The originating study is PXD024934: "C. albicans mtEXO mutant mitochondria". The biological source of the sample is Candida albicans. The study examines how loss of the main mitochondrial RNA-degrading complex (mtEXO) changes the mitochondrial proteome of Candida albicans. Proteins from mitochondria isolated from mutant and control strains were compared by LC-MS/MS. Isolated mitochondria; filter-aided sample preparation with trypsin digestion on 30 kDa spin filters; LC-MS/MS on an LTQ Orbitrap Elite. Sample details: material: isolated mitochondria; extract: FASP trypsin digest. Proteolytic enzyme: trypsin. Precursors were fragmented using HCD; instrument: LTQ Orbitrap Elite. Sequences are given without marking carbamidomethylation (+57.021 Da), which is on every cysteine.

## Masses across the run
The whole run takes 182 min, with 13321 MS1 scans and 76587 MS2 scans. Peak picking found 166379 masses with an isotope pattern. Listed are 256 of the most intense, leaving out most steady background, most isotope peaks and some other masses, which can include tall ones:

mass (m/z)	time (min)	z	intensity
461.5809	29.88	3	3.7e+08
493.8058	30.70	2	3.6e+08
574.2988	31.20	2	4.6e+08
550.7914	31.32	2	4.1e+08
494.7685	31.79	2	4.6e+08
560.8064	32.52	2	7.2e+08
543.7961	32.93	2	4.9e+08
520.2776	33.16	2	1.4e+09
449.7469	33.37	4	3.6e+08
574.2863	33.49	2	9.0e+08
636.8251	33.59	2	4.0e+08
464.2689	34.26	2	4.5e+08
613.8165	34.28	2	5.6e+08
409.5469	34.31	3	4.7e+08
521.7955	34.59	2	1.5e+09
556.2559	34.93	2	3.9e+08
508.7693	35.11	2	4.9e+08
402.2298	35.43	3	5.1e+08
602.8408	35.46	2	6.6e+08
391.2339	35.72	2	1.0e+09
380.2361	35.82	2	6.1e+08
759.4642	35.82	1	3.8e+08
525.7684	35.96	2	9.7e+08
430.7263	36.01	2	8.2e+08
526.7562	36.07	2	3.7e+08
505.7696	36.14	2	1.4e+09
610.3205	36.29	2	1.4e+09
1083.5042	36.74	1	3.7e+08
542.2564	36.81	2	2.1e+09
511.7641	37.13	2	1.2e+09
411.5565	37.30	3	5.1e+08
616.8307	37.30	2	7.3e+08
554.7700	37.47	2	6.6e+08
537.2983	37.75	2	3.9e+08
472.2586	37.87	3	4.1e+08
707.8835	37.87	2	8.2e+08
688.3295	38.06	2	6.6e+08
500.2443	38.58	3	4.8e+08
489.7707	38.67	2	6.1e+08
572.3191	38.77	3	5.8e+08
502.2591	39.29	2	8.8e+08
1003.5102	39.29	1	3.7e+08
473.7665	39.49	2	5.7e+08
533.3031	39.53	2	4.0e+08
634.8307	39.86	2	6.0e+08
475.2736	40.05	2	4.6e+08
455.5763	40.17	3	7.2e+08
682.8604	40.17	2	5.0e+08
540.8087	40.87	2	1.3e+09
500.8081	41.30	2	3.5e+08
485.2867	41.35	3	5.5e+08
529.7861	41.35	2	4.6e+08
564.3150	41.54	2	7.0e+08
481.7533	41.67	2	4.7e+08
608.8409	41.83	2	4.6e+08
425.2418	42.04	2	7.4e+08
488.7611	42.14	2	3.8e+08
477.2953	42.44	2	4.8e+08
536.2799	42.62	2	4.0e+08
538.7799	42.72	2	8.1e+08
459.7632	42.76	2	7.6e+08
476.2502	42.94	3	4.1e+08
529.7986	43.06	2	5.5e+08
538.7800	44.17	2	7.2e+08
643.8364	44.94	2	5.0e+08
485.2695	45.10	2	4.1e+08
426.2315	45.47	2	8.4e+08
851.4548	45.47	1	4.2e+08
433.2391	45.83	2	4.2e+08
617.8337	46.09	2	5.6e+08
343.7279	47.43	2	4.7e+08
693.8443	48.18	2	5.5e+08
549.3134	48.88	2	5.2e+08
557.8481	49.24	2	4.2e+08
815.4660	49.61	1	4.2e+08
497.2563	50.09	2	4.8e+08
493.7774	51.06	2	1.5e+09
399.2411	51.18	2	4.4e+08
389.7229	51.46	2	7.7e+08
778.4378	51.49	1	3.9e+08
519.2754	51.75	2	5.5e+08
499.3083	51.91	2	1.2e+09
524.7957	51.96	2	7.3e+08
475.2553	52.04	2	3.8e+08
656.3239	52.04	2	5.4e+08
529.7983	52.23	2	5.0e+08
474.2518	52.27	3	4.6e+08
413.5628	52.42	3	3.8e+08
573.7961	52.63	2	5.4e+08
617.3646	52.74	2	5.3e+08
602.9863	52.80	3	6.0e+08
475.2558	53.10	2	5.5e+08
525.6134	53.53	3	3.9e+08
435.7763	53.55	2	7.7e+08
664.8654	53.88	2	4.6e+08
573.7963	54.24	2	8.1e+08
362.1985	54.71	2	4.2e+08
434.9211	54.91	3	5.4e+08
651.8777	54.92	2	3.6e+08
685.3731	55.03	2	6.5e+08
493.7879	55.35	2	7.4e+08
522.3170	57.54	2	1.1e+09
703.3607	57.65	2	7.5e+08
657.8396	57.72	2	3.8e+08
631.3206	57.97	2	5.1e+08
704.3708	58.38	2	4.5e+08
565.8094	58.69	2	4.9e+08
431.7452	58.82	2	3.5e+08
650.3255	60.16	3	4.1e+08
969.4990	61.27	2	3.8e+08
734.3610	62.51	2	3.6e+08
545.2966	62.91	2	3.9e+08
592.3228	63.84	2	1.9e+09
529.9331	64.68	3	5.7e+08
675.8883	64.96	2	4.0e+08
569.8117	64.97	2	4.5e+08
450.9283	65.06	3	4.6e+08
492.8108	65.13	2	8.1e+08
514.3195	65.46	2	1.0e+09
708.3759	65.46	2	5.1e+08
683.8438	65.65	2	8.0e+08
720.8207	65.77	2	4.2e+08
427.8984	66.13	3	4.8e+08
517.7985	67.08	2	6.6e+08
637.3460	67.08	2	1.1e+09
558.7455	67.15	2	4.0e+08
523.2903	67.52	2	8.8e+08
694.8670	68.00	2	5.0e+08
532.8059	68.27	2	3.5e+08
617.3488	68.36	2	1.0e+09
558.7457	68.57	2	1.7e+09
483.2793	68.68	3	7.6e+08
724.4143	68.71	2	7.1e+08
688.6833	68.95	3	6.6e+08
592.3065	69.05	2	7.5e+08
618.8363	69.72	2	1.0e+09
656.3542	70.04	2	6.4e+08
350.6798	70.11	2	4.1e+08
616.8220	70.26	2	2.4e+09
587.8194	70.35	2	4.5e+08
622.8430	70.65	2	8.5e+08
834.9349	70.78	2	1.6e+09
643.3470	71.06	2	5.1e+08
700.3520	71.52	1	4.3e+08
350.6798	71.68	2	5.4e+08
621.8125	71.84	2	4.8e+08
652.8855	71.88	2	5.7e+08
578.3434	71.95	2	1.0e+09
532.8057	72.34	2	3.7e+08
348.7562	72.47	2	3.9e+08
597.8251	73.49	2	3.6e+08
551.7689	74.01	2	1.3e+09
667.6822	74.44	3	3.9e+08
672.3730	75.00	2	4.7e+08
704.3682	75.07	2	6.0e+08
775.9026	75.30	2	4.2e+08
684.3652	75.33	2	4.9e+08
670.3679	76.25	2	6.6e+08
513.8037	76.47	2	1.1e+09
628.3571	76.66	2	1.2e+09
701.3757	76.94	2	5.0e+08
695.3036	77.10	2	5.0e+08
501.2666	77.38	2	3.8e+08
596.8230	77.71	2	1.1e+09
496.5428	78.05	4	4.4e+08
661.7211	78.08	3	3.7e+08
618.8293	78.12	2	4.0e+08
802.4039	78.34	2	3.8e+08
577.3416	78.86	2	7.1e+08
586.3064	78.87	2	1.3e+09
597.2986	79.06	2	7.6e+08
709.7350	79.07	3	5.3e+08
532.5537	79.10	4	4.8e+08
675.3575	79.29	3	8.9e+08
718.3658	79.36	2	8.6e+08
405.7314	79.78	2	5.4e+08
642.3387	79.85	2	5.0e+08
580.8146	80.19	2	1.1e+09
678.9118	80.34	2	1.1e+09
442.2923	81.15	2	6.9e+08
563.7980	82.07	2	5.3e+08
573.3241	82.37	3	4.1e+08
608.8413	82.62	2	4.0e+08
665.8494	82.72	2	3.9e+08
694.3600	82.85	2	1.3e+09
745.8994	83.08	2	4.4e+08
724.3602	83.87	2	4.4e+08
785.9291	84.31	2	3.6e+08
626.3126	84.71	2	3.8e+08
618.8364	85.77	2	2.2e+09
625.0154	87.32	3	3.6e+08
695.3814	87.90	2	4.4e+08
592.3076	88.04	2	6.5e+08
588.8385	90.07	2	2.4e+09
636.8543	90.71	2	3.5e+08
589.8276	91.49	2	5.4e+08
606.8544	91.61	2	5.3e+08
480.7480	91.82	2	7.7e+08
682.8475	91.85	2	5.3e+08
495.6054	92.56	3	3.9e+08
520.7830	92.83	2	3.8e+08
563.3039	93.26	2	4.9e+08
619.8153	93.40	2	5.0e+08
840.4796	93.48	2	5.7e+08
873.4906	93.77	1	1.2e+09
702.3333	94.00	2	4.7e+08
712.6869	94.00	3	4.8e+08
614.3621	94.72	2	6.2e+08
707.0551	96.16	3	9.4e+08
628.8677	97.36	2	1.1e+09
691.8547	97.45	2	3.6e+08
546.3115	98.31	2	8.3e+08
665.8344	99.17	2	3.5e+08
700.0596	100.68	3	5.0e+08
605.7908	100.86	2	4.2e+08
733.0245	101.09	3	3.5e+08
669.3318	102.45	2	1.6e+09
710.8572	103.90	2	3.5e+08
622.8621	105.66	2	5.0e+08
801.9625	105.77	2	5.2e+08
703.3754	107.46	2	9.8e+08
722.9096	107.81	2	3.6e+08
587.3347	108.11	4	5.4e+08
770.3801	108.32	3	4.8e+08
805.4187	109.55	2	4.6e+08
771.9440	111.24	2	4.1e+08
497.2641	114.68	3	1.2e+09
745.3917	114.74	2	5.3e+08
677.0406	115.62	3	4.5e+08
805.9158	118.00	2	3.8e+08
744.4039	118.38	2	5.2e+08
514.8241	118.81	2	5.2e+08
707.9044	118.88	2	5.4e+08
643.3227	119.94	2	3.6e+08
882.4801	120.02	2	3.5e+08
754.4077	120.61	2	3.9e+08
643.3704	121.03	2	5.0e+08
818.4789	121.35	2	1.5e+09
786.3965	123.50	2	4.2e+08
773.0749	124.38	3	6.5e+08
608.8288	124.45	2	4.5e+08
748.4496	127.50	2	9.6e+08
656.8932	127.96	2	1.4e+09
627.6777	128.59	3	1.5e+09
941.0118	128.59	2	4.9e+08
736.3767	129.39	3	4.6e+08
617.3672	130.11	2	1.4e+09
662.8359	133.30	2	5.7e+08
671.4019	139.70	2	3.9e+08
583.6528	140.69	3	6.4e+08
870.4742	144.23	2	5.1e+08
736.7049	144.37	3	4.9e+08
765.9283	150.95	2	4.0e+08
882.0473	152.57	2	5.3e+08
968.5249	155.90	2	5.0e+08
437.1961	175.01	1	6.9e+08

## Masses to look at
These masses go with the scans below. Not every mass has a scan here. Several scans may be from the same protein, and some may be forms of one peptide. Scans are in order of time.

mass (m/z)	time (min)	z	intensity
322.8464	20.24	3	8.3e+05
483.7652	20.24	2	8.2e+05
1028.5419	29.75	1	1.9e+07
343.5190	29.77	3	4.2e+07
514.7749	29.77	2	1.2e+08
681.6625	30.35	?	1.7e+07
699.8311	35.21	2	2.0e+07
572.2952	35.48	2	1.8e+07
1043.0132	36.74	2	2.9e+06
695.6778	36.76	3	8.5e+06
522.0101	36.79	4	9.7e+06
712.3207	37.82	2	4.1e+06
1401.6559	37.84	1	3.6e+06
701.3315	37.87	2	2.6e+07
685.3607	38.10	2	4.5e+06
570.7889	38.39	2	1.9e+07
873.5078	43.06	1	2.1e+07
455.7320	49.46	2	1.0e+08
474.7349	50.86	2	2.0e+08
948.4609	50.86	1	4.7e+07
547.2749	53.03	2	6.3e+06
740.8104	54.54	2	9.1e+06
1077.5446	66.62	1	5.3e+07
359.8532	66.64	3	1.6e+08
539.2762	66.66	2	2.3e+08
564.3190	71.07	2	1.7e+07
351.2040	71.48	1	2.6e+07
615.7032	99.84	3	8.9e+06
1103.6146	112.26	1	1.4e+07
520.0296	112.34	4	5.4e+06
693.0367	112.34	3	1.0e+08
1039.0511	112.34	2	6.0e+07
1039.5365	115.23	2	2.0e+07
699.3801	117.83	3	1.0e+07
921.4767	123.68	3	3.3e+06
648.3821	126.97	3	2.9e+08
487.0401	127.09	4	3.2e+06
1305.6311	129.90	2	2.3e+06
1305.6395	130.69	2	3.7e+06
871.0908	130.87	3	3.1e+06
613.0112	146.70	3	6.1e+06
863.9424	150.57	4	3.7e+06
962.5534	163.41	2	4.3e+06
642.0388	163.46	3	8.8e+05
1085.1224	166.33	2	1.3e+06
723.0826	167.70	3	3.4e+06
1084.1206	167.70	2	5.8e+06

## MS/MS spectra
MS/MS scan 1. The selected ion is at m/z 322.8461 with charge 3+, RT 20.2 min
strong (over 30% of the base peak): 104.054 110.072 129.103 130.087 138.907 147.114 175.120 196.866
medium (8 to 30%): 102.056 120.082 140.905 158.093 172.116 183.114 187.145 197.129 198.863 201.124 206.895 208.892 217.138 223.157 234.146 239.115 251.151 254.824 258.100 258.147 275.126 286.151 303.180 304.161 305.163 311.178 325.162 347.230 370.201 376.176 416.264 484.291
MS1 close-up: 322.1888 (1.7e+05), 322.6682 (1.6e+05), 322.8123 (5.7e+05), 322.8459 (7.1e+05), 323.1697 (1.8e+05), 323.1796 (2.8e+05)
Annotated peaks:
Imm-M: 104.05
Imm-H: 110.07
y1-H2O: 129.10
y1-NH3: 130.09
y1: 147.11
a2: 217.14
y2: 234.15
y5²⁺: 311.18
y3: 347.23
internal THH: 376.18
y4: 484.29
Best hit: MLTHHLSK (confidence 99%)
Protein: NADH-cytochrome b5 reductase 2 (MCR1, Q59M70)

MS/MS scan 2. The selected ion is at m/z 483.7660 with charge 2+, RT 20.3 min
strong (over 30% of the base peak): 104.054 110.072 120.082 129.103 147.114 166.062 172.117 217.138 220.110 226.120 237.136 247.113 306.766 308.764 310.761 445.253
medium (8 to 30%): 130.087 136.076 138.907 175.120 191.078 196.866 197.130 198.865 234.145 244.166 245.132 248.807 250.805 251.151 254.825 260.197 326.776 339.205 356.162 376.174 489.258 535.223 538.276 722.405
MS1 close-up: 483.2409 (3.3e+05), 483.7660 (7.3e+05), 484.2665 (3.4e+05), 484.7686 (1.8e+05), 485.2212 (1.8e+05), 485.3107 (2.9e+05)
Annotated peaks:
Imm-M: 104.05
Imm-H: 110.07
y1-H2O: 129.10
y1-NH3: 130.09
y1: 147.11
a2: 217.14
y2: 234.15
b2: 245.13
internal THH: 376.17
internal LTHH: 489.26
y6: 722.41
Best hit: MLTHHLSK (confidence 90%)
Protein: NADH-cytochrome b5 reductase 2 (MCR1, Q59M70)

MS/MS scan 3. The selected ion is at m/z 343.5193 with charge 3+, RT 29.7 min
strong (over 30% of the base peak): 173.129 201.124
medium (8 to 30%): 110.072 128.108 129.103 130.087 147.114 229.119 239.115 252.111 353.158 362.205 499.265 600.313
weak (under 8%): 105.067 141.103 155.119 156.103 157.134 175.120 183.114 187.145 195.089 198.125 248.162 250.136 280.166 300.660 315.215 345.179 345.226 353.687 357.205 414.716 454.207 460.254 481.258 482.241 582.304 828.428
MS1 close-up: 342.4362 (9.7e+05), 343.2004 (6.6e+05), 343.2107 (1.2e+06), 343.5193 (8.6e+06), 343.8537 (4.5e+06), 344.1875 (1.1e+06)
Annotated peaks:
Imm-H: 110.07
y1-H2O: 129.10
y1-NH3: 130.09
y1: 147.11
a2: 173.13
b2-H2O: 183.11
b2: 201.12
internal ID: 229.12
internal TH: 239.12
y2: 248.16
y4²⁺: 250.14
internal HN: 252.11
y5²⁺: 300.66
y3-NH3: 345.18
internal THN: 353.16
y6²⁺: 357.21
y3: 362.21
y7²⁺: 414.72
internal THNT: 454.21
y4-H2O: 481.26
y4-NH3: 482.24
y4: 499.27
y5-H2O: 582.30
y5: 600.31
y7: 828.43
Best hit: SIDLTHNTK (confidence 99%)
Protein: NADH-cytochrome b5 reductase 2 (MCR1, Q59M70)

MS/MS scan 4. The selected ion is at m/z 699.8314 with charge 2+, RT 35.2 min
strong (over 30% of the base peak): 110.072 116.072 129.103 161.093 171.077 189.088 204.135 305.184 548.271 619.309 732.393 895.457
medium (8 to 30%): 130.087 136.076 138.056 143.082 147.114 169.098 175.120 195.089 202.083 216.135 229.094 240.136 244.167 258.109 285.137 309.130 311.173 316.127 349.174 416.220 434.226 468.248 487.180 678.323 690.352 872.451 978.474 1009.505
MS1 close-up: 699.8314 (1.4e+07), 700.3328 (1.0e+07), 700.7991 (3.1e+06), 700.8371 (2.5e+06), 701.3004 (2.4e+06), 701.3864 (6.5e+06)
Annotated peaks:
y1-H2O: 129.10
y1-NH3: 130.09
Imm-Y: 136.08
y1: 147.11
a2: 161.09
b2-H2O: 171.08
b2: 189.09
internal SN: 202.08
y2: 204.14
internal NN: 229.09
b3-H2O: 258.11
y3: 305.18
internal SNN: 316.13
y4-H2O: 416.22
y4: 434.23
b5-NH3: 487.18
y5: 548.27
y6: 619.31
y7: 732.39
y8: 895.46
y9: 1009.51
Best hit: STSNNYIANETGK (confidence 99%)
Protein: NADH-cytochrome b5 reductase 2 (MCR1, Q59M70)

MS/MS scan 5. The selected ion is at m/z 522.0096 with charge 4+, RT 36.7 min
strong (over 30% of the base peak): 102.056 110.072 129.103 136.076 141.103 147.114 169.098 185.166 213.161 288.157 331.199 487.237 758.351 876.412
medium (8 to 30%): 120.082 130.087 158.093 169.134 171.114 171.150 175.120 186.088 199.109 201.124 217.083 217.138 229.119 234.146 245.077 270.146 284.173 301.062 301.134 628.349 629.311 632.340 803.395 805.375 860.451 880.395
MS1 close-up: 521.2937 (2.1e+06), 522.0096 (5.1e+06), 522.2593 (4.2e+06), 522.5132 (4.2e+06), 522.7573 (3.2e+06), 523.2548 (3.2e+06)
Annotated peaks:
Imm-E: 102.06
Imm-H: 110.07
y1-H2O: 129.10
y1-NH3: 130.09
y1: 147.11
a2: 185.17
b2: 213.16
y2: 284.17
y15²⁺: 880.40
Best hit: VILDEDSNTNNKEESIHK (confidence 90%)
Protein: Protein PBN1 (PBN1, Q5A4J4)

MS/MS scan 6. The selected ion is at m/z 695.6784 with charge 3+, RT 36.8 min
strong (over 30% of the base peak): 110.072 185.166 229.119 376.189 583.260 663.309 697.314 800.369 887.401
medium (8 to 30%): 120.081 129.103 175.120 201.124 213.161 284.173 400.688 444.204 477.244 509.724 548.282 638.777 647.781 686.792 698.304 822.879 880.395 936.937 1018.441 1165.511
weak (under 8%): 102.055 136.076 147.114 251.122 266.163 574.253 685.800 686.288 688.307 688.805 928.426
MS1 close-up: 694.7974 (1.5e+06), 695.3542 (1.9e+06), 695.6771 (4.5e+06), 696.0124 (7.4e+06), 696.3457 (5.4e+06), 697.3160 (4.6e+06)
The same neutral mass as scan 5, at another charge and at about the same time. Recurring here: scan 5's b2, y1, y2 and y15²⁺.
Annotated peaks:
Imm-E: 102.06
Imm-H: 110.07
y1-H2O: 129.10
y1: 147.11
a2: 185.17
b2: 213.16
y2-H2O: 266.16
y2: 284.17
y14²⁺: 822.88
y15²⁺: 880.40
y16-NH3²⁺: 928.43
y16²⁺: 936.94
Best hit: VILDEDSNTNNKEESIHK (confidence 90%)
Protein: Protein PBN1 (PBN1, Q5A4J4)

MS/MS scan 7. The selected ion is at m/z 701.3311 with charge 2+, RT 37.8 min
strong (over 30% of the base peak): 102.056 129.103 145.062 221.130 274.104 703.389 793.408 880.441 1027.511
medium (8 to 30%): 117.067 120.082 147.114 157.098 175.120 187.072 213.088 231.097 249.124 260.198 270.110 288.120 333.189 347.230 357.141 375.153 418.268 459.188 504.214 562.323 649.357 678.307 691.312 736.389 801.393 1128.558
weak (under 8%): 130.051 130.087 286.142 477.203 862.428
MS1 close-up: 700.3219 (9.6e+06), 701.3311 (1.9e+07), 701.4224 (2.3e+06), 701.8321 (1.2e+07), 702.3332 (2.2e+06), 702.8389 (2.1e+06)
Annotated peaks:
Imm-E: 102.06
a2: 117.07
Imm-F: 120.08
y1-H2O: 129.10
y1-NH3: 130.09
b2: 145.06
y1: 147.11
internal GE: 187.07
internal ET-H2O: 213.09
internal TF-CO: 221.13
internal ET: 231.10
internal TF: 249.12
y2: 260.20
internal GET-H2O: 270.11
b3: 274.10
internal GET: 288.12
y3: 347.23
b4-H2O: 357.14
b4: 375.15
y4: 418.27
b5-H2O: 504.21
y6: 562.32
y7: 649.36
y8: 736.39
y9: 793.41
y10-H2O: 862.43
y10: 880.44
y11: 1027.51
y12: 1128.56
Best hit: SGETFSGSSGSASIK (confidence 99%)
Protein: Cell wall synthesis protein KRE9 (KRE9, O74226)

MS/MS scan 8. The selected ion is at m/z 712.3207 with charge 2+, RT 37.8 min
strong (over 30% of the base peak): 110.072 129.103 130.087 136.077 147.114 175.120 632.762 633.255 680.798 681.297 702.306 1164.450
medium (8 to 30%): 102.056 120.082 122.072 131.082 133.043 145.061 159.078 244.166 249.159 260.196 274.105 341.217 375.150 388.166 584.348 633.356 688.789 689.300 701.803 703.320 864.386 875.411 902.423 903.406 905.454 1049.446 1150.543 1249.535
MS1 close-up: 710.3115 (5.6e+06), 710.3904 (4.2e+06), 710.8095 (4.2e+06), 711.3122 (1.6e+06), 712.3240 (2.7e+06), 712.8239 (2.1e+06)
Annotated peaks: -
Best hit: unidentified

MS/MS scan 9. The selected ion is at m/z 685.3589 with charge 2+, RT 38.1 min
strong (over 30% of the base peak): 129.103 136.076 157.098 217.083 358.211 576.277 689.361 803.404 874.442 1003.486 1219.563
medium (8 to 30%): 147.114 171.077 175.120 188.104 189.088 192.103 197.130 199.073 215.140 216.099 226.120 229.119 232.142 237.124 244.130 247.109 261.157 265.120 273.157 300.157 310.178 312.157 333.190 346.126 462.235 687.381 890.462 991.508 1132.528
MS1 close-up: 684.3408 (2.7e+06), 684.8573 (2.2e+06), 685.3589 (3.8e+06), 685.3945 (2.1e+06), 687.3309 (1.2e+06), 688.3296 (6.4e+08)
Annotated peaks:
y1-H2O: 129.10
Imm-Y: 136.08
y1: 147.11
a2: 237.12
y2-NH3: 244.13
b2-H2O: 247.11
y2: 261.16
b2: 265.12
y3: 358.21
y8: 890.46
y9: 991.51
Best hit: YTITTTTTQPNK picked at isotope +1 (confidence 99%)
Protein: Protein PBN1 (PBN1, Q5A4J4)

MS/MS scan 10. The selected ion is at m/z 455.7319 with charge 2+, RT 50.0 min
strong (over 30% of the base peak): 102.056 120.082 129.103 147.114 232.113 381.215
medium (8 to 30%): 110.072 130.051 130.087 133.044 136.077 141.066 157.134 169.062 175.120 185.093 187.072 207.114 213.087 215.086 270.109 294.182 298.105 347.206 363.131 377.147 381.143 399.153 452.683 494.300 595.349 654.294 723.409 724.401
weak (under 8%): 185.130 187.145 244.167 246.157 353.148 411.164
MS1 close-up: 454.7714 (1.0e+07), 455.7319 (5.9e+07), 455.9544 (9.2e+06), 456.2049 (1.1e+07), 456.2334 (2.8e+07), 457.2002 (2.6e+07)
Annotated peaks:
a1: 102.06
Imm-F: 120.08
y1-H2O: 129.10
y1-NH3: 130.09
y1: 147.11
b2-H2O: 169.06
b2: 187.07
y2: 294.18
b3-H2O: 298.11
y3: 381.22
b4-H2O: 399.15
y4: 494.30
y5: 595.35
Best hit: EGETLSFK (confidence 99%)
Protein: NADH-cytochrome b5 reductase 2 (MCR1, Q59M70)

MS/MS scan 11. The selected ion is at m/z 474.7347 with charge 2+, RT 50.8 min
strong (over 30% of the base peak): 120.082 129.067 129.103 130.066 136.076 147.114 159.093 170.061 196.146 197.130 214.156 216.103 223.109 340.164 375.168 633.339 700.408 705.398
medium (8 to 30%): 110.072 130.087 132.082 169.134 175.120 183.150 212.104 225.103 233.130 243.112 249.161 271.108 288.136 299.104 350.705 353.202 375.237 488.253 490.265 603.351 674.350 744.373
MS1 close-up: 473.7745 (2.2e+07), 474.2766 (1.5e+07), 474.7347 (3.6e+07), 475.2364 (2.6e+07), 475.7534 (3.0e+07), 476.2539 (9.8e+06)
Annotated peaks:
Imm-F: 120.08
y1-H2O: 129.10
y1-NH3: 130.09
y1: 147.11
Imm-W: 159.09
a2: 288.14
y5: 633.34
y6-H2O: 744.37
Best hit: WEPNQFK (confidence 90%)
Protein: NADH-cytochrome b5 reductase 2 (MCR1, Q59M70)

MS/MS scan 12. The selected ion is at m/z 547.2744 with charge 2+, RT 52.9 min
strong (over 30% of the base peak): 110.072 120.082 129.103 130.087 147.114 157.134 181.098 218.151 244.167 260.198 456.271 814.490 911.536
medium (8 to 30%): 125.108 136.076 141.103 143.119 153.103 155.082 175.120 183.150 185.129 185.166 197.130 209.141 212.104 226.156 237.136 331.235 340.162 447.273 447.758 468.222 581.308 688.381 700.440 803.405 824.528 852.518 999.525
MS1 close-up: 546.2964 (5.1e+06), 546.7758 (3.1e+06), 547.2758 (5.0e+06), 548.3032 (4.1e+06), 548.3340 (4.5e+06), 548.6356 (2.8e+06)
Annotated peaks:
Imm-H: 110.07
Imm-F: 120.08
y1-H2O: 129.10
y1-NH3: 130.09
y1: 147.11
y2: 260.20
Best hit: M(+15.99)SSHIFDLK (confidence 90%)
Protein: NADH-cytochrome b5 reductase 2 (MCR1, Q59M70)

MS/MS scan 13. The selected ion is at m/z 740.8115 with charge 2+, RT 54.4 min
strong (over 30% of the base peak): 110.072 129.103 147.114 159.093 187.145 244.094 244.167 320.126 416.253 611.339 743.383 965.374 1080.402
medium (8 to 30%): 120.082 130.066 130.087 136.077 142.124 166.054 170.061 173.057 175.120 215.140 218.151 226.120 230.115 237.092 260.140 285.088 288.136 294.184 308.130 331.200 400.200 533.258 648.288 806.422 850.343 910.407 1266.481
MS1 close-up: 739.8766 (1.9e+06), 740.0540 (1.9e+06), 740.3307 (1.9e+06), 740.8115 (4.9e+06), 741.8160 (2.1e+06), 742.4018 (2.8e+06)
Annotated peaks:
y1-H2O: 129.10
y1-NH3: 130.09
y1: 147.11
Imm-W: 159.09
a2: 187.15
b2: 215.14
y2: 244.17
y3: 331.20
y5: 533.26
y6: 648.29
y8: 850.34
y9: 965.37
y10: 1080.40
y11: 1266.48
Best hit: ITWDDSDDSDSPK (confidence 99%)
Protein: Cell wall synthesis protein KRE9 (KRE9, O74226)

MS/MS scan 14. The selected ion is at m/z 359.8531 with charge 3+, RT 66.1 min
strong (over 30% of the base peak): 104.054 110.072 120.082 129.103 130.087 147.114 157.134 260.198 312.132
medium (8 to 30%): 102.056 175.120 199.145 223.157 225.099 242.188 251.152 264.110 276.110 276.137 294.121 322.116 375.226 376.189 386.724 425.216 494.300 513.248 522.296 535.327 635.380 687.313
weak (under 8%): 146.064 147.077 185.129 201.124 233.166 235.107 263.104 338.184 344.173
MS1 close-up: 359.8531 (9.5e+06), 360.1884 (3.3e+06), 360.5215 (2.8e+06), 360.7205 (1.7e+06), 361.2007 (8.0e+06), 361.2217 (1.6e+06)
Annotated peaks:
Imm-M: 104.05
Imm-H: 110.07
Imm-F: 120.08
y1-H2O: 129.10
y1-NH3: 130.09
y1: 147.11
internal HI-CO: 223.16
internal SH: 225.10
internal FD-CO: 235.11
y2-H2O: 242.19
internal HI: 251.15
y2: 260.20
internal FD: 263.10
internal SSH-H2O: 294.12
internal SSH: 312.13
internal SHI: 338.18
y3: 375.23
internal IFD: 376.19
y6²⁺: 386.72
internal SSHI: 425.22
internal HIFD: 513.25
y4: 522.30
y5: 635.38
Best hit: MSSHIFDLK (confidence 99%)
Protein: NADH-cytochrome b5 reductase 2 (MCR1, Q59M70)

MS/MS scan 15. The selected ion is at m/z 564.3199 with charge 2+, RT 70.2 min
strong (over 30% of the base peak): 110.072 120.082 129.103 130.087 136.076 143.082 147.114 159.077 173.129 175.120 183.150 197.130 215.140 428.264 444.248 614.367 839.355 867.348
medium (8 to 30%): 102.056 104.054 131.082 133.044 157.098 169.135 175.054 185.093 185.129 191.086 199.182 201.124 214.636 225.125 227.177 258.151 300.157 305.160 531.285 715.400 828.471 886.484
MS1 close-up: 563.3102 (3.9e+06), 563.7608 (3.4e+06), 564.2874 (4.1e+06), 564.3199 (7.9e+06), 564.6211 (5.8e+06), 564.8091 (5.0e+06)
Annotated peaks:
Imm-E: 102.06
y1-H2O: 129.10
y1-NH3: 130.09
y1: 147.11
a2: 159.08
y2-NH3: 201.12
b3: 300.16
y4: 444.25
y5: 531.29
y7: 715.40
Best hit: ADIIALSPEAK (confidence 98%)
Protein: FIST domain-containing protein (CAALFM_C501190WA, A0A1D8PN37)

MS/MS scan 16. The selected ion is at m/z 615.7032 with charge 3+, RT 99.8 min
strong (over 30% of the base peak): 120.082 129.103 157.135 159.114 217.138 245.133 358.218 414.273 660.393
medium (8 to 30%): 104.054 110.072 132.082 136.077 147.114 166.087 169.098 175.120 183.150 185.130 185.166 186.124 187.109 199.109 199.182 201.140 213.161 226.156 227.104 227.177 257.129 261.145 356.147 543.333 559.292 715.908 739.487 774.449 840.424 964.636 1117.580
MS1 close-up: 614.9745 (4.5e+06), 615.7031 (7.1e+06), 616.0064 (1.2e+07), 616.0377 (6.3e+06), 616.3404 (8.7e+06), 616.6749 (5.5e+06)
Annotated peaks:
a2: 157.14
y1: 175.12
b2: 185.13
y11²⁺: 660.39
y12-H2O²⁺: 715.91
y6: 739.49
y13²⁺: 774.45
y8: 964.64
Best hit: ALIVEPEEPKPIQILR (confidence 90%)
Protein: Nucleolar protein 9 (NOP9, Q59QH0)

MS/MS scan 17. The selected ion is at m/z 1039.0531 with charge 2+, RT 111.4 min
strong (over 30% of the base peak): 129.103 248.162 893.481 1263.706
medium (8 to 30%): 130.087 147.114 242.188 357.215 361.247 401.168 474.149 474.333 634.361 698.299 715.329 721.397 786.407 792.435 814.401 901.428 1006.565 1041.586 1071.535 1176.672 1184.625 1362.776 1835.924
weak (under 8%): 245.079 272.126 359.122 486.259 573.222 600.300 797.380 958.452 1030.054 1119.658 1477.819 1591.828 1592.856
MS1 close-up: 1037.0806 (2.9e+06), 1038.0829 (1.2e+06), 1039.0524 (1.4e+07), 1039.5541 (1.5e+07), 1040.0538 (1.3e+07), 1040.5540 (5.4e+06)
Annotated peaks:
y1-H2O: 129.10
y1-NH3: 130.09
y1: 147.11
b2: 242.19
internal DE: 245.08
y2: 248.16
b3: 357.22
internal DEN: 359.12
y3: 361.25
internal DEND: 474.15
y4: 474.33
b4: 486.26
b5: 600.30
y5: 634.36
b6-NH3: 698.30
b6: 715.33
y6: 721.40
a7: 786.41
y7: 792.44
b7-NH3: 797.38
b7: 814.40
y8: 893.48
b8: 901.43
b9: 958.45
y9: 1006.57
precursor-H2O²⁺: 1030.05
b10: 1071.54
y10: 1119.66
y11: 1176.67
b11: 1184.63
y12: 1263.71
y13: 1362.78
y14: 1477.82
y15: 1591.83
y17: 1835.92
Best hit: LKDENDVSGLITASCLLTK (confidence 99%)
Protein: NADH-cytochrome b5 reductase 2 (MCR1, Q59M70)

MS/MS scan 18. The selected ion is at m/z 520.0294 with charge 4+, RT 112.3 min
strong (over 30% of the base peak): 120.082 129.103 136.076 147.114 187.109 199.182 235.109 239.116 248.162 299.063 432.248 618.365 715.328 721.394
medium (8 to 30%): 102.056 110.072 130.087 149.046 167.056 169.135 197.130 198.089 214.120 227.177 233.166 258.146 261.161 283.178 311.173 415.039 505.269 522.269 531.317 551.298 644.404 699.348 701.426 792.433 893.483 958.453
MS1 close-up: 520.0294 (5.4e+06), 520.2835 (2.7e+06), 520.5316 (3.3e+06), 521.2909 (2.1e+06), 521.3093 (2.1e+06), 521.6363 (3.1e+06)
Same neutral mass as scan 17, at another charge. Recurring here: scan 17's b6, b9, y1, y2, y6, y7 and y8.
Annotated peaks:
Imm-E: 102.06
y1-H2O: 129.10
y1-NH3: 130.09
y1: 147.11
y2: 248.16
b6: 715.33
y6: 721.39
y7: 792.43
y8: 893.48
b9: 958.45
Best hit: LKDENDVSGLITASCLLTK (confidence 90%)
Protein: NADH-cytochrome b5 reductase 2 (MCR1, Q59M70)

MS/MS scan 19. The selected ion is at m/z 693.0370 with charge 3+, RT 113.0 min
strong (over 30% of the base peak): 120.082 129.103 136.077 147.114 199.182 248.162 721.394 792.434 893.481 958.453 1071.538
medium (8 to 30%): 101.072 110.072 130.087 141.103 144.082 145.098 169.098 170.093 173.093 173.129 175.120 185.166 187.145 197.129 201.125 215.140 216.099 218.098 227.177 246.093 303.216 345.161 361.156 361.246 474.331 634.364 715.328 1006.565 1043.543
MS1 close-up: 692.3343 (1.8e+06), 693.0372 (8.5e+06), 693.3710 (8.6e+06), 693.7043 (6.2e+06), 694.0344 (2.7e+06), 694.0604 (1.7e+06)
Same neutral mass as scan 18, at another charge. Shared peaks include scan 18's b6, b9, y1, y2, y6, y7 and y8.
Annotated peaks:
y1-H2O: 129.10
y1-NH3: 130.09
internal TA-CO: 145.10
y1: 147.11
internal TA: 173.09
internal IT-CO: 187.15
internal IT-H2O: 197.13
internal LI-CO: 199.18
internal IT: 215.14
internal LI: 227.18
y2: 248.16
internal SCL: 361.16
y3: 361.25
y4: 474.33
y5: 634.36
b6: 715.33
y6: 721.39
y7: 792.43
y8: 893.48
b9: 958.45
y9: 1006.57
a10: 1043.54
b10: 1071.54
Best hit: LKDENDVSGLITASCLLTK (confidence 99%)
Protein: NADH-cytochrome b5 reductase 2 (MCR1, Q59M70)

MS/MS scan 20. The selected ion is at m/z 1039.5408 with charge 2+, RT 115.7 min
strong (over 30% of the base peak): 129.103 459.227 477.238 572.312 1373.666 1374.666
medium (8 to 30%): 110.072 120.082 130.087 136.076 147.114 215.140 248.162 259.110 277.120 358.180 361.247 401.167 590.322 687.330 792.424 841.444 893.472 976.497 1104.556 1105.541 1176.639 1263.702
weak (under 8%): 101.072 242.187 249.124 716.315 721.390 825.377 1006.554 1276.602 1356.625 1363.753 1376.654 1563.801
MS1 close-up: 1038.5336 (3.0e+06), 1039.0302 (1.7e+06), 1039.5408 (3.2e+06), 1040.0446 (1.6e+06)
Compared with scan 17, the neutral mass is about 0.98 Da heavier. Recurring here: scan 17's y1, y2, y3, y6, y7, y8, y9 and y12. Moved by the same mass: that scan's b6 to 716.32.
Annotated peaks:
y1-H2O: 129.10
y1-NH3: 130.09
y1: 147.11
b2: 242.19
y2: 248.16
y3: 361.25
b6: 716.32
y6: 721.39
y7: 792.42
y8: 893.47
y9: 1006.55
y12: 1263.70
Best hit: LKDEN(+0.98)DVSGLITASCLLTK (confidence 85%); alternatively something else (confidence 15%)
Protein: NADH-cytochrome b5 reductase 2 (MCR1, Q59M70)

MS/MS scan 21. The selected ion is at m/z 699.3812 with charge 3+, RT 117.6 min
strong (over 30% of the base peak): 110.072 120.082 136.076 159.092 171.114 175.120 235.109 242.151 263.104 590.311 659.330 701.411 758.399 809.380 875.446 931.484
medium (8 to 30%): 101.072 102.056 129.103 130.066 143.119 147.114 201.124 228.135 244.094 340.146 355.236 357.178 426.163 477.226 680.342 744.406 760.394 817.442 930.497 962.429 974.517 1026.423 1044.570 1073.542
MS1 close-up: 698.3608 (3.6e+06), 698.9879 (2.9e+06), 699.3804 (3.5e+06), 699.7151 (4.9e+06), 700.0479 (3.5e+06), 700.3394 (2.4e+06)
Annotated peaks:
a1: 101.07
Imm-H: 110.07
Imm-Y: 136.08
y1: 175.12
internal VAG: 228.14
b2: 244.09
internal LQL: 355.24
b3: 357.18
y5: 659.33
y6: 758.40
y9: 1073.54
Best hit: QDLQLVVAGVDTVVPYSHR (confidence 90%)
Protein: FIST domain-containing protein (CAALFM_C501190WA, A0A1D8PN37)
Apparently also in the isolation window: AMHVAEEEEFLEETFRQ [z=3] - b3 340.15, y5 680.34, y6 809.38, b9 1026.42

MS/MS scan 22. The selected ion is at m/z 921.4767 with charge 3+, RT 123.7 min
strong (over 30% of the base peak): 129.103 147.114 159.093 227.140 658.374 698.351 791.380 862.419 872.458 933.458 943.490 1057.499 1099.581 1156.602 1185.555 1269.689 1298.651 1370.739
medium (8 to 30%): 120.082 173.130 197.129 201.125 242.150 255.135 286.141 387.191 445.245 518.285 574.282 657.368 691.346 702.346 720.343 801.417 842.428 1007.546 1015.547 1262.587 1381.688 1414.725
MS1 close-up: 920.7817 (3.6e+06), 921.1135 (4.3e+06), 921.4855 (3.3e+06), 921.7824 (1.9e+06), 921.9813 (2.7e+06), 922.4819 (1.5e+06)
Annotated peaks: -
Best hit: none found

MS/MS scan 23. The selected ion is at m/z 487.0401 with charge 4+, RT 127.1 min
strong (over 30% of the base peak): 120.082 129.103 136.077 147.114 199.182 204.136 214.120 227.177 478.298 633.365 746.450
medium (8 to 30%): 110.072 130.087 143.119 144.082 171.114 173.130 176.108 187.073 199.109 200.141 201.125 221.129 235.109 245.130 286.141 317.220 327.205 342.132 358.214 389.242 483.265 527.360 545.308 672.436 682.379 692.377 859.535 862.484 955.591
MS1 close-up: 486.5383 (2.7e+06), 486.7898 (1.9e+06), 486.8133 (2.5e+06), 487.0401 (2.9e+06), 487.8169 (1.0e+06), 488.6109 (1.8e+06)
Annotated peaks:
y1-H2O: 129.10
y1-NH3: 130.09
Imm-Y: 136.08
y1: 147.11
b2: 214.12
b3: 327.21
internal PED: 342.13
y8²⁺: 478.30
y8: 955.59
Best hit: VNLIYGNLTPEDILLKK picked at isotope +2 (confidence 85%); alternatively something else (confidence 15%)
Protein: NADH-cytochrome b5 reductase 2 (MCR1, Q59M70)

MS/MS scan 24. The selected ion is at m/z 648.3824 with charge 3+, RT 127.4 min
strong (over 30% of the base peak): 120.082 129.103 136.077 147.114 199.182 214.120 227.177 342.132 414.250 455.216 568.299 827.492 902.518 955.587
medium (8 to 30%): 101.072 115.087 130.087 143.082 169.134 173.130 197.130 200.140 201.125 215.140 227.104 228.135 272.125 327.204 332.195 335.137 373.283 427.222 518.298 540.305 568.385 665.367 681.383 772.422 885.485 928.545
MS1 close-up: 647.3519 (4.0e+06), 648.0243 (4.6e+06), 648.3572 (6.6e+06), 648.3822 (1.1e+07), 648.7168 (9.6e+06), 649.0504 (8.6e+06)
Annotated peaks:
y1-H2O: 129.10
y1-NH3: 130.09
Imm-Y: 136.08
y1: 147.11
internal VNL: 327.20
internal YGN: 335.14
internal PED: 342.13
y3: 373.28
y7²⁺: 414.25
internal PEDI: 455.22
internal PEDIL: 568.30
b5: 568.39
internal PEDILL: 681.38
y7: 827.49
b8-NH3: 885.49
b8: 902.52
y8: 928.55
Best hit: KVNLIYGNLTPEDILLK (confidence 90%)
Protein: NADH-cytochrome b5 reductase 2 (MCR1, Q59M70)

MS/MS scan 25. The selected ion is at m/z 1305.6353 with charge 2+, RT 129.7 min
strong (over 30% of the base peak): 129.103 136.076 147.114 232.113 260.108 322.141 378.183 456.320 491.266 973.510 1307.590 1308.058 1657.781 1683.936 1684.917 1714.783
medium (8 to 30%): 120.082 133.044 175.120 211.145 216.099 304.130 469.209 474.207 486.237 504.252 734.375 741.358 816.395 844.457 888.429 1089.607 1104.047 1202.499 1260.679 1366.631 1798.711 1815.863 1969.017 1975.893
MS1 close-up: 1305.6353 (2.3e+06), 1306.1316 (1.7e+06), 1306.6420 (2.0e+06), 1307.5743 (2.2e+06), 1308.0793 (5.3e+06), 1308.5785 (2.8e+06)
Annotated peaks:
y1-H2O: 129.10
Imm-C(cam): 133.04
Imm-Y: 136.08
y1: 147.11
b3-H2O: 304.13
b3: 322.14
y4: 456.32
b5-H2O: 504.25
y7: 844.46
y15: 1657.78
y17: 1815.86
y18: 1975.89
Best hit: GYTISLCTGPTSDGDIQCLDPLVK (confidence 90%)
Protein: Cell wall synthesis protein KRE9 (KRE9, O74226)

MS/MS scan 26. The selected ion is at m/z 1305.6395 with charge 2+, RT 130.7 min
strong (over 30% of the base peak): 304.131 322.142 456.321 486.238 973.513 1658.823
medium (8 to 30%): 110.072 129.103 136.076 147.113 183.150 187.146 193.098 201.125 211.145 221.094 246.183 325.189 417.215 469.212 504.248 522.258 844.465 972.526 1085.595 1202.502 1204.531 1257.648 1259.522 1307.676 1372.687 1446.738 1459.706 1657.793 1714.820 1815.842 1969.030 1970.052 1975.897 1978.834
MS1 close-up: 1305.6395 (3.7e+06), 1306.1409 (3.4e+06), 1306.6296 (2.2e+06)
Same precursor as scan 25. Recurring here: scan 25's b3, y1, y4, y7, y15 and y18.
Annotated peaks:
y1-H2O: 129.10
Imm-Y: 136.08
y1: 147.11
internal PL-CO: 183.15
a2: 193.10
internal IS: 201.13
internal PL: 211.15
b2: 221.09
y2: 246.18
b3-H2O: 304.13
b3: 322.14
b4-H2O: 417.22
y4: 456.32
b5-H2O: 504.25
b5: 522.26
y7: 844.47
y8: 972.53
y9: 1085.60
y11: 1257.65
y12: 1372.69
y13: 1459.71
y15: 1657.79
y16: 1714.82
y18: 1975.90
Best hit: GYTISLCTGPTSDGDIQCLDPLVK (confidence 90%)
Protein: Cell wall synthesis protein KRE9 (KRE9, O74226)

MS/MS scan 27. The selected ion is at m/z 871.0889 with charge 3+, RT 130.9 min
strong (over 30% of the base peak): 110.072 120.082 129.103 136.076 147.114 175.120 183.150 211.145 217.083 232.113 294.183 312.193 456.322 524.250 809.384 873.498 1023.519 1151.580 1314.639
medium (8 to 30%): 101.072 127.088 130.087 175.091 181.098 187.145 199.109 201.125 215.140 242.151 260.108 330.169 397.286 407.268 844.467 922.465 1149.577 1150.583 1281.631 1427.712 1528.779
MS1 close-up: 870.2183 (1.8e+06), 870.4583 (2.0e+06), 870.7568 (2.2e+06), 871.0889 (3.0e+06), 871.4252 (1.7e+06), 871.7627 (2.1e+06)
Annotated peaks:
Imm-Q: 101.07
y1-H2O: 129.10
y1-NH3: 130.09
Imm-Y: 136.08
y1: 147.11
y4: 456.32
y7: 844.47
Best hit: GYTISLCTGPTSDGDIQCLDPLVK picked at isotope +1 (confidence 55%); alternatively something else (confidence 45%)
Protein: Cell wall synthesis protein KRE9 (KRE9, O74226), if the peptide is right

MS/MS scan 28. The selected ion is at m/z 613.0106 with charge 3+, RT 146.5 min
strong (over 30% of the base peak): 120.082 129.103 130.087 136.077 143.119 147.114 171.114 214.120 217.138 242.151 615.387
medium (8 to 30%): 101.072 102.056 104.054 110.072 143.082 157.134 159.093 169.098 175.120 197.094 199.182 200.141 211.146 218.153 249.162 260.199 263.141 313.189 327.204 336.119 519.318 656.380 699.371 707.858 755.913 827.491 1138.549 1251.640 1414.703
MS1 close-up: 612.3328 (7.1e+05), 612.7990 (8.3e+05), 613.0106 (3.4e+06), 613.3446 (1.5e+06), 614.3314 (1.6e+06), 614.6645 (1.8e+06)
Annotated peaks:
y1-H2O: 129.10
y1-NH3: 130.09
Imm-Y: 136.08
y1: 147.11
b2-NH3: 197.09
b2: 214.12
y2: 260.20
b3: 327.20
y12²⁺: 699.37
y13²⁺: 755.91
Best hit: VNLIYGNLTPEDILLK, carrying a sodium ion in place of a proton (+21.982 Da) at an undetermined site (confidence 40%); alternatively something else (confidence 60%)
Protein: NADH-cytochrome b5 reductase 2 (MCR1, Q59M70), if the peptide is right

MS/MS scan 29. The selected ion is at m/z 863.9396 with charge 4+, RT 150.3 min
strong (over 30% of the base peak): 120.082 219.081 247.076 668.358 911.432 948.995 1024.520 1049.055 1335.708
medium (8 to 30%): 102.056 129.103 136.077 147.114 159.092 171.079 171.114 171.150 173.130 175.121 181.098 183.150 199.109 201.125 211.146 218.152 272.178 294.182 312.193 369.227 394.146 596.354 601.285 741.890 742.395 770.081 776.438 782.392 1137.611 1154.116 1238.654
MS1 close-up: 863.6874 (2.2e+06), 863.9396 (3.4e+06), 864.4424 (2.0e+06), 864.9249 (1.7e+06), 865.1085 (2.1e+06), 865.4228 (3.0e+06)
Annotated peaks:
Imm-E: 102.06
Imm-W: 159.09
y1: 175.12
y2: 272.18
y3: 369.23
b6: 601.29
y17²⁺: 949.00
y19²⁺: 1049.06
y21²⁺: 1154.12
Best hit: N(+0.98)GVSELWLDEPISIGDSALLEEKDDINKPPR picked at isotope +2 (confidence 60%); alternatively something else (confidence 40%)
Protein: FIST domain-containing protein (CAALFM_C501190WA, A0A1D8PN37), if the peptide is right

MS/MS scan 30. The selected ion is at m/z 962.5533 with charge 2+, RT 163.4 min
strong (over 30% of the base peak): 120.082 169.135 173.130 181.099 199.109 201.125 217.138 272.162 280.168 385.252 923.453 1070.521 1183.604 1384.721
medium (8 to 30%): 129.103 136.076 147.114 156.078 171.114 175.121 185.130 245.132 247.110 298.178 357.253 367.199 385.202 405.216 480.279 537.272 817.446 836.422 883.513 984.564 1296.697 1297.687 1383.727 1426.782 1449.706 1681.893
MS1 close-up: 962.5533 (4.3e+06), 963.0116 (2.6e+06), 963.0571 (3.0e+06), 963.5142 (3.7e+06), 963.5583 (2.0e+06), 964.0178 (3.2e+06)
Annotated peaks:
Imm-Y: 136.08
y1: 156.08
a2: 173.13
b2: 201.13
b3: 272.16
a4: 357.25
b4: 385.25
internal LYQ: 405.22
y7: 883.51
y8: 984.56
y14: 1426.78
Best hit: SIALIGGGTGITPLYQLLH (confidence 90%)
Protein: NADH-cytochrome b5 reductase 2 (MCR1, Q59M70)

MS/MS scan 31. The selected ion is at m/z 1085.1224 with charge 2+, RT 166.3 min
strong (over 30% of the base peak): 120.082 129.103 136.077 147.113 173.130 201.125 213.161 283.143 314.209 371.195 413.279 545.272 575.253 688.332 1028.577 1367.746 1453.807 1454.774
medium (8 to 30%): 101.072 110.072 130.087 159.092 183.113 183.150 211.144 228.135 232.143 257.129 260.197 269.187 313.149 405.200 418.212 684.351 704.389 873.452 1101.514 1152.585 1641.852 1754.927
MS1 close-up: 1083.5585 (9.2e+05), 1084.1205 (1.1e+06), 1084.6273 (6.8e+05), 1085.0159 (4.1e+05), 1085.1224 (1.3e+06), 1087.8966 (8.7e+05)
Annotated peaks:
Imm-Q: 101.07
y1-H2O: 129.10
y1-NH3: 130.09
y1: 147.11
a2: 173.13
b2-H2O: 183.11
internal LP-CO: 183.15
b2: 201.13
internal LP: 211.14
internal LV: 213.16
internal NL: 228.14
y2: 260.20
b3: 314.21
b4: 413.28
y6: 704.39
y9: 1028.58
y13: 1453.81
y15: 1641.85
y16: 1754.93
Best hit: SLLVLSTPTNLPQVIEDSIK picked at isotope +2 (confidence 90%)
Protein: FIST domain-containing protein (CAALFM_C501190WA, A0A1D8PN37)

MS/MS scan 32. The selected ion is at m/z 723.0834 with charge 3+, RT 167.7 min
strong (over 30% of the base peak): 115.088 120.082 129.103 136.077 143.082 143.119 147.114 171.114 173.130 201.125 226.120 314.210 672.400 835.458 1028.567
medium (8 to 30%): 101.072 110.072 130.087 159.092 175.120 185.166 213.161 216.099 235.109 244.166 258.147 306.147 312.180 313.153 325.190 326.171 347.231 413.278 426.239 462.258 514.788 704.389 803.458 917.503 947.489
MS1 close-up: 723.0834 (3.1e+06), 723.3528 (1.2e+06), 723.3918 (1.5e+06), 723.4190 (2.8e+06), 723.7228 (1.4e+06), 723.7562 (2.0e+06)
Annotated peaks:
Imm-Q: 101.07
y1-H2O: 129.10
y1-NH3: 130.09
y1: 147.11
a2: 173.13
b2: 201.13
internal PTN: 313.15
b3: 314.21
internal NLP: 325.19
y3: 347.23
b4: 413.28
internal PTNL: 426.24
y4: 462.26
y9²⁺: 514.79
y6: 704.39
y7: 803.46
y9: 1028.57
Best hit: SLLVLSTPTNLPQVIEDSIK (confidence 90%)
Protein: FIST domain-containing protein (CAALFM_C501190WA, A0A1D8PN37)

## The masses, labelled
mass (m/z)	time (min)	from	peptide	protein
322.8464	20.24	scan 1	MLTHHLSK	MCR1
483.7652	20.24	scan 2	MLTHHLSK	MCR1
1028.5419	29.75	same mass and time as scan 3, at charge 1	SIDLTHNTK	MCR1
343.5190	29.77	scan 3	SIDLTHNTK	MCR1
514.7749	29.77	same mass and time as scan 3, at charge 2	SIDLTHNTK	MCR1
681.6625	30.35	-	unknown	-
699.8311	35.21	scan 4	STSNNYIANETGK	MCR1
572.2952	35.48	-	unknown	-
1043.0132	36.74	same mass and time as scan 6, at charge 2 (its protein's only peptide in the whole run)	VILDEDSNTNNKEESIHK	PBN1 (rests on one peptide)
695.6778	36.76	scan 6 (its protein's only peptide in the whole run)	VILDEDSNTNNKEESIHK	PBN1 (rests on one peptide)
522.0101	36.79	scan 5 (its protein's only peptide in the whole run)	VILDEDSNTNNKEESIHK	PBN1 (rests on one peptide)
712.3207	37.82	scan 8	unknown	-
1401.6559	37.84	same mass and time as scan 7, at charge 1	SGETFSGSSGSASIK	KRE9
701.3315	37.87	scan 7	SGETFSGSSGSASIK	KRE9
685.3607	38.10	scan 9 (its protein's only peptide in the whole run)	YTITTTTTQPNK picked at isotope +1	PBN1 (rests on one peptide)
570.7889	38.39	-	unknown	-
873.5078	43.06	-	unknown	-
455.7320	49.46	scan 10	EGETLSFK	MCR1
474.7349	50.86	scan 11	WEPNQFK	MCR1
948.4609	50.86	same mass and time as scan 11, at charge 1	WEPNQFK	MCR1
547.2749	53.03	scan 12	M(+15.99)SSHIFDLK	MCR1
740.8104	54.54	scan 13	ITWDDSDDSDSPK	KRE9
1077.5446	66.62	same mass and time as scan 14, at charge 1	MSSHIFDLK	MCR1
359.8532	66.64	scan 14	MSSHIFDLK	MCR1
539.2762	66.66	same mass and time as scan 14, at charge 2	MSSHIFDLK	MCR1
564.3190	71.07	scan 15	ADIIALSPEAK	FIST domain-containing protein (A0A1D8PN37)
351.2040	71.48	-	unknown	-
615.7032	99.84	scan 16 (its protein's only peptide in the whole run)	ALIVEPEEPKPIQILR	NOP9 (rests on one peptide)
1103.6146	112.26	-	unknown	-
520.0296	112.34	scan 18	LKDENDVSGLITASCLLTK	MCR1
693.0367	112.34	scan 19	LKDENDVSGLITASCLLTK	MCR1
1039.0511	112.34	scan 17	LKDENDVSGLITASCLLTK	MCR1
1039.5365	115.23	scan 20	LKDEN(+0.98)DVSGLITASCLLTK	MCR1
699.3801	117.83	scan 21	QDLQLVVAGVDTVVPYSHR	FIST domain-containing protein (A0A1D8PN37)
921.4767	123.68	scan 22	unknown	-
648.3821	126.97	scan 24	KVNLIYGNLTPEDILLK	MCR1
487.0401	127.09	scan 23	VNLIYGNLTPEDILLKK picked at isotope +2	MCR1
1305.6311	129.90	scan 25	GYTISLCTGPTSDGDIQCLDPLVK	KRE9
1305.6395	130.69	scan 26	GYTISLCTGPTSDGDIQCLDPLVK	KRE9
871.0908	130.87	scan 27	GYTISLCTGPTSDGDIQCLDPLVK picked at isotope +1 (uncertain)	KRE9, if the peptide is right
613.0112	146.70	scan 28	VNLIYGNLTPEDILLK + a sodium ion in place of a proton (+21.982 Da) (site open) (only a guess)	MCR1, if the peptide is right
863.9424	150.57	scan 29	N(+0.98)GVSELWLDEPISIGDSALLEEKDDINKPPR picked at isotope +2 (uncertain)	FIST domain-containing protein (A0A1D8PN37), if the peptide is right
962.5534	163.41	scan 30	SIALIGGGTGITPLYQLLH	MCR1
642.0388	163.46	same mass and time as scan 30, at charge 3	SIALIGGGTGITPLYQLLH	MCR1
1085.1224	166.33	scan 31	SLLVLSTPTNLPQVIEDSIK picked at isotope +2	FIST domain-containing protein (A0A1D8PN37)
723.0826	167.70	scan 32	SLLVLSTPTNLPQVIEDSIK	FIST domain-containing protein (A0A1D8PN37)
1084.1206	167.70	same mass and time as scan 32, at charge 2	SLLVLSTPTNLPQVIEDSIK	FIST domain-containing protein (A0A1D8PN37)

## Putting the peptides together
- Scans 1, 2, 3, 4, 10, 11, 12, 14, 17, 18, 19, 20, 23, 24 and 30: 10 peptides of NADH-cytochrome b5 reductase 2 (MCR1, Q59M70). These scans cover residues 1-8, 33-45, 61-69, 75-93, 130-146, 154-179 and 190-207 of its 301 residues. Scan 28 may belong here too.
- Scans 5, 6 and 9: 2 peptides of Protein PBN1 (PBN1, Q5A4J4). These scans cover residues 42-53 and 212-229 of its 481 residues.
- Scans 7, 13, 25 and 26: 3 peptides of Cell wall synthesis protein KRE9 (KRE9, O74226). These scans cover residues 30-57 and 64-87 of its 271 residues. Scan 27 may belong here too.
- Scans 15, 21, 31 and 32: 3 peptides of FIST domain-containing protein (CAALFM_C501190WA, A0A1D8PN37). These scans cover residues 37-56, 61-79 and 270-280 of its 370 residues. Scan 29 may belong here too.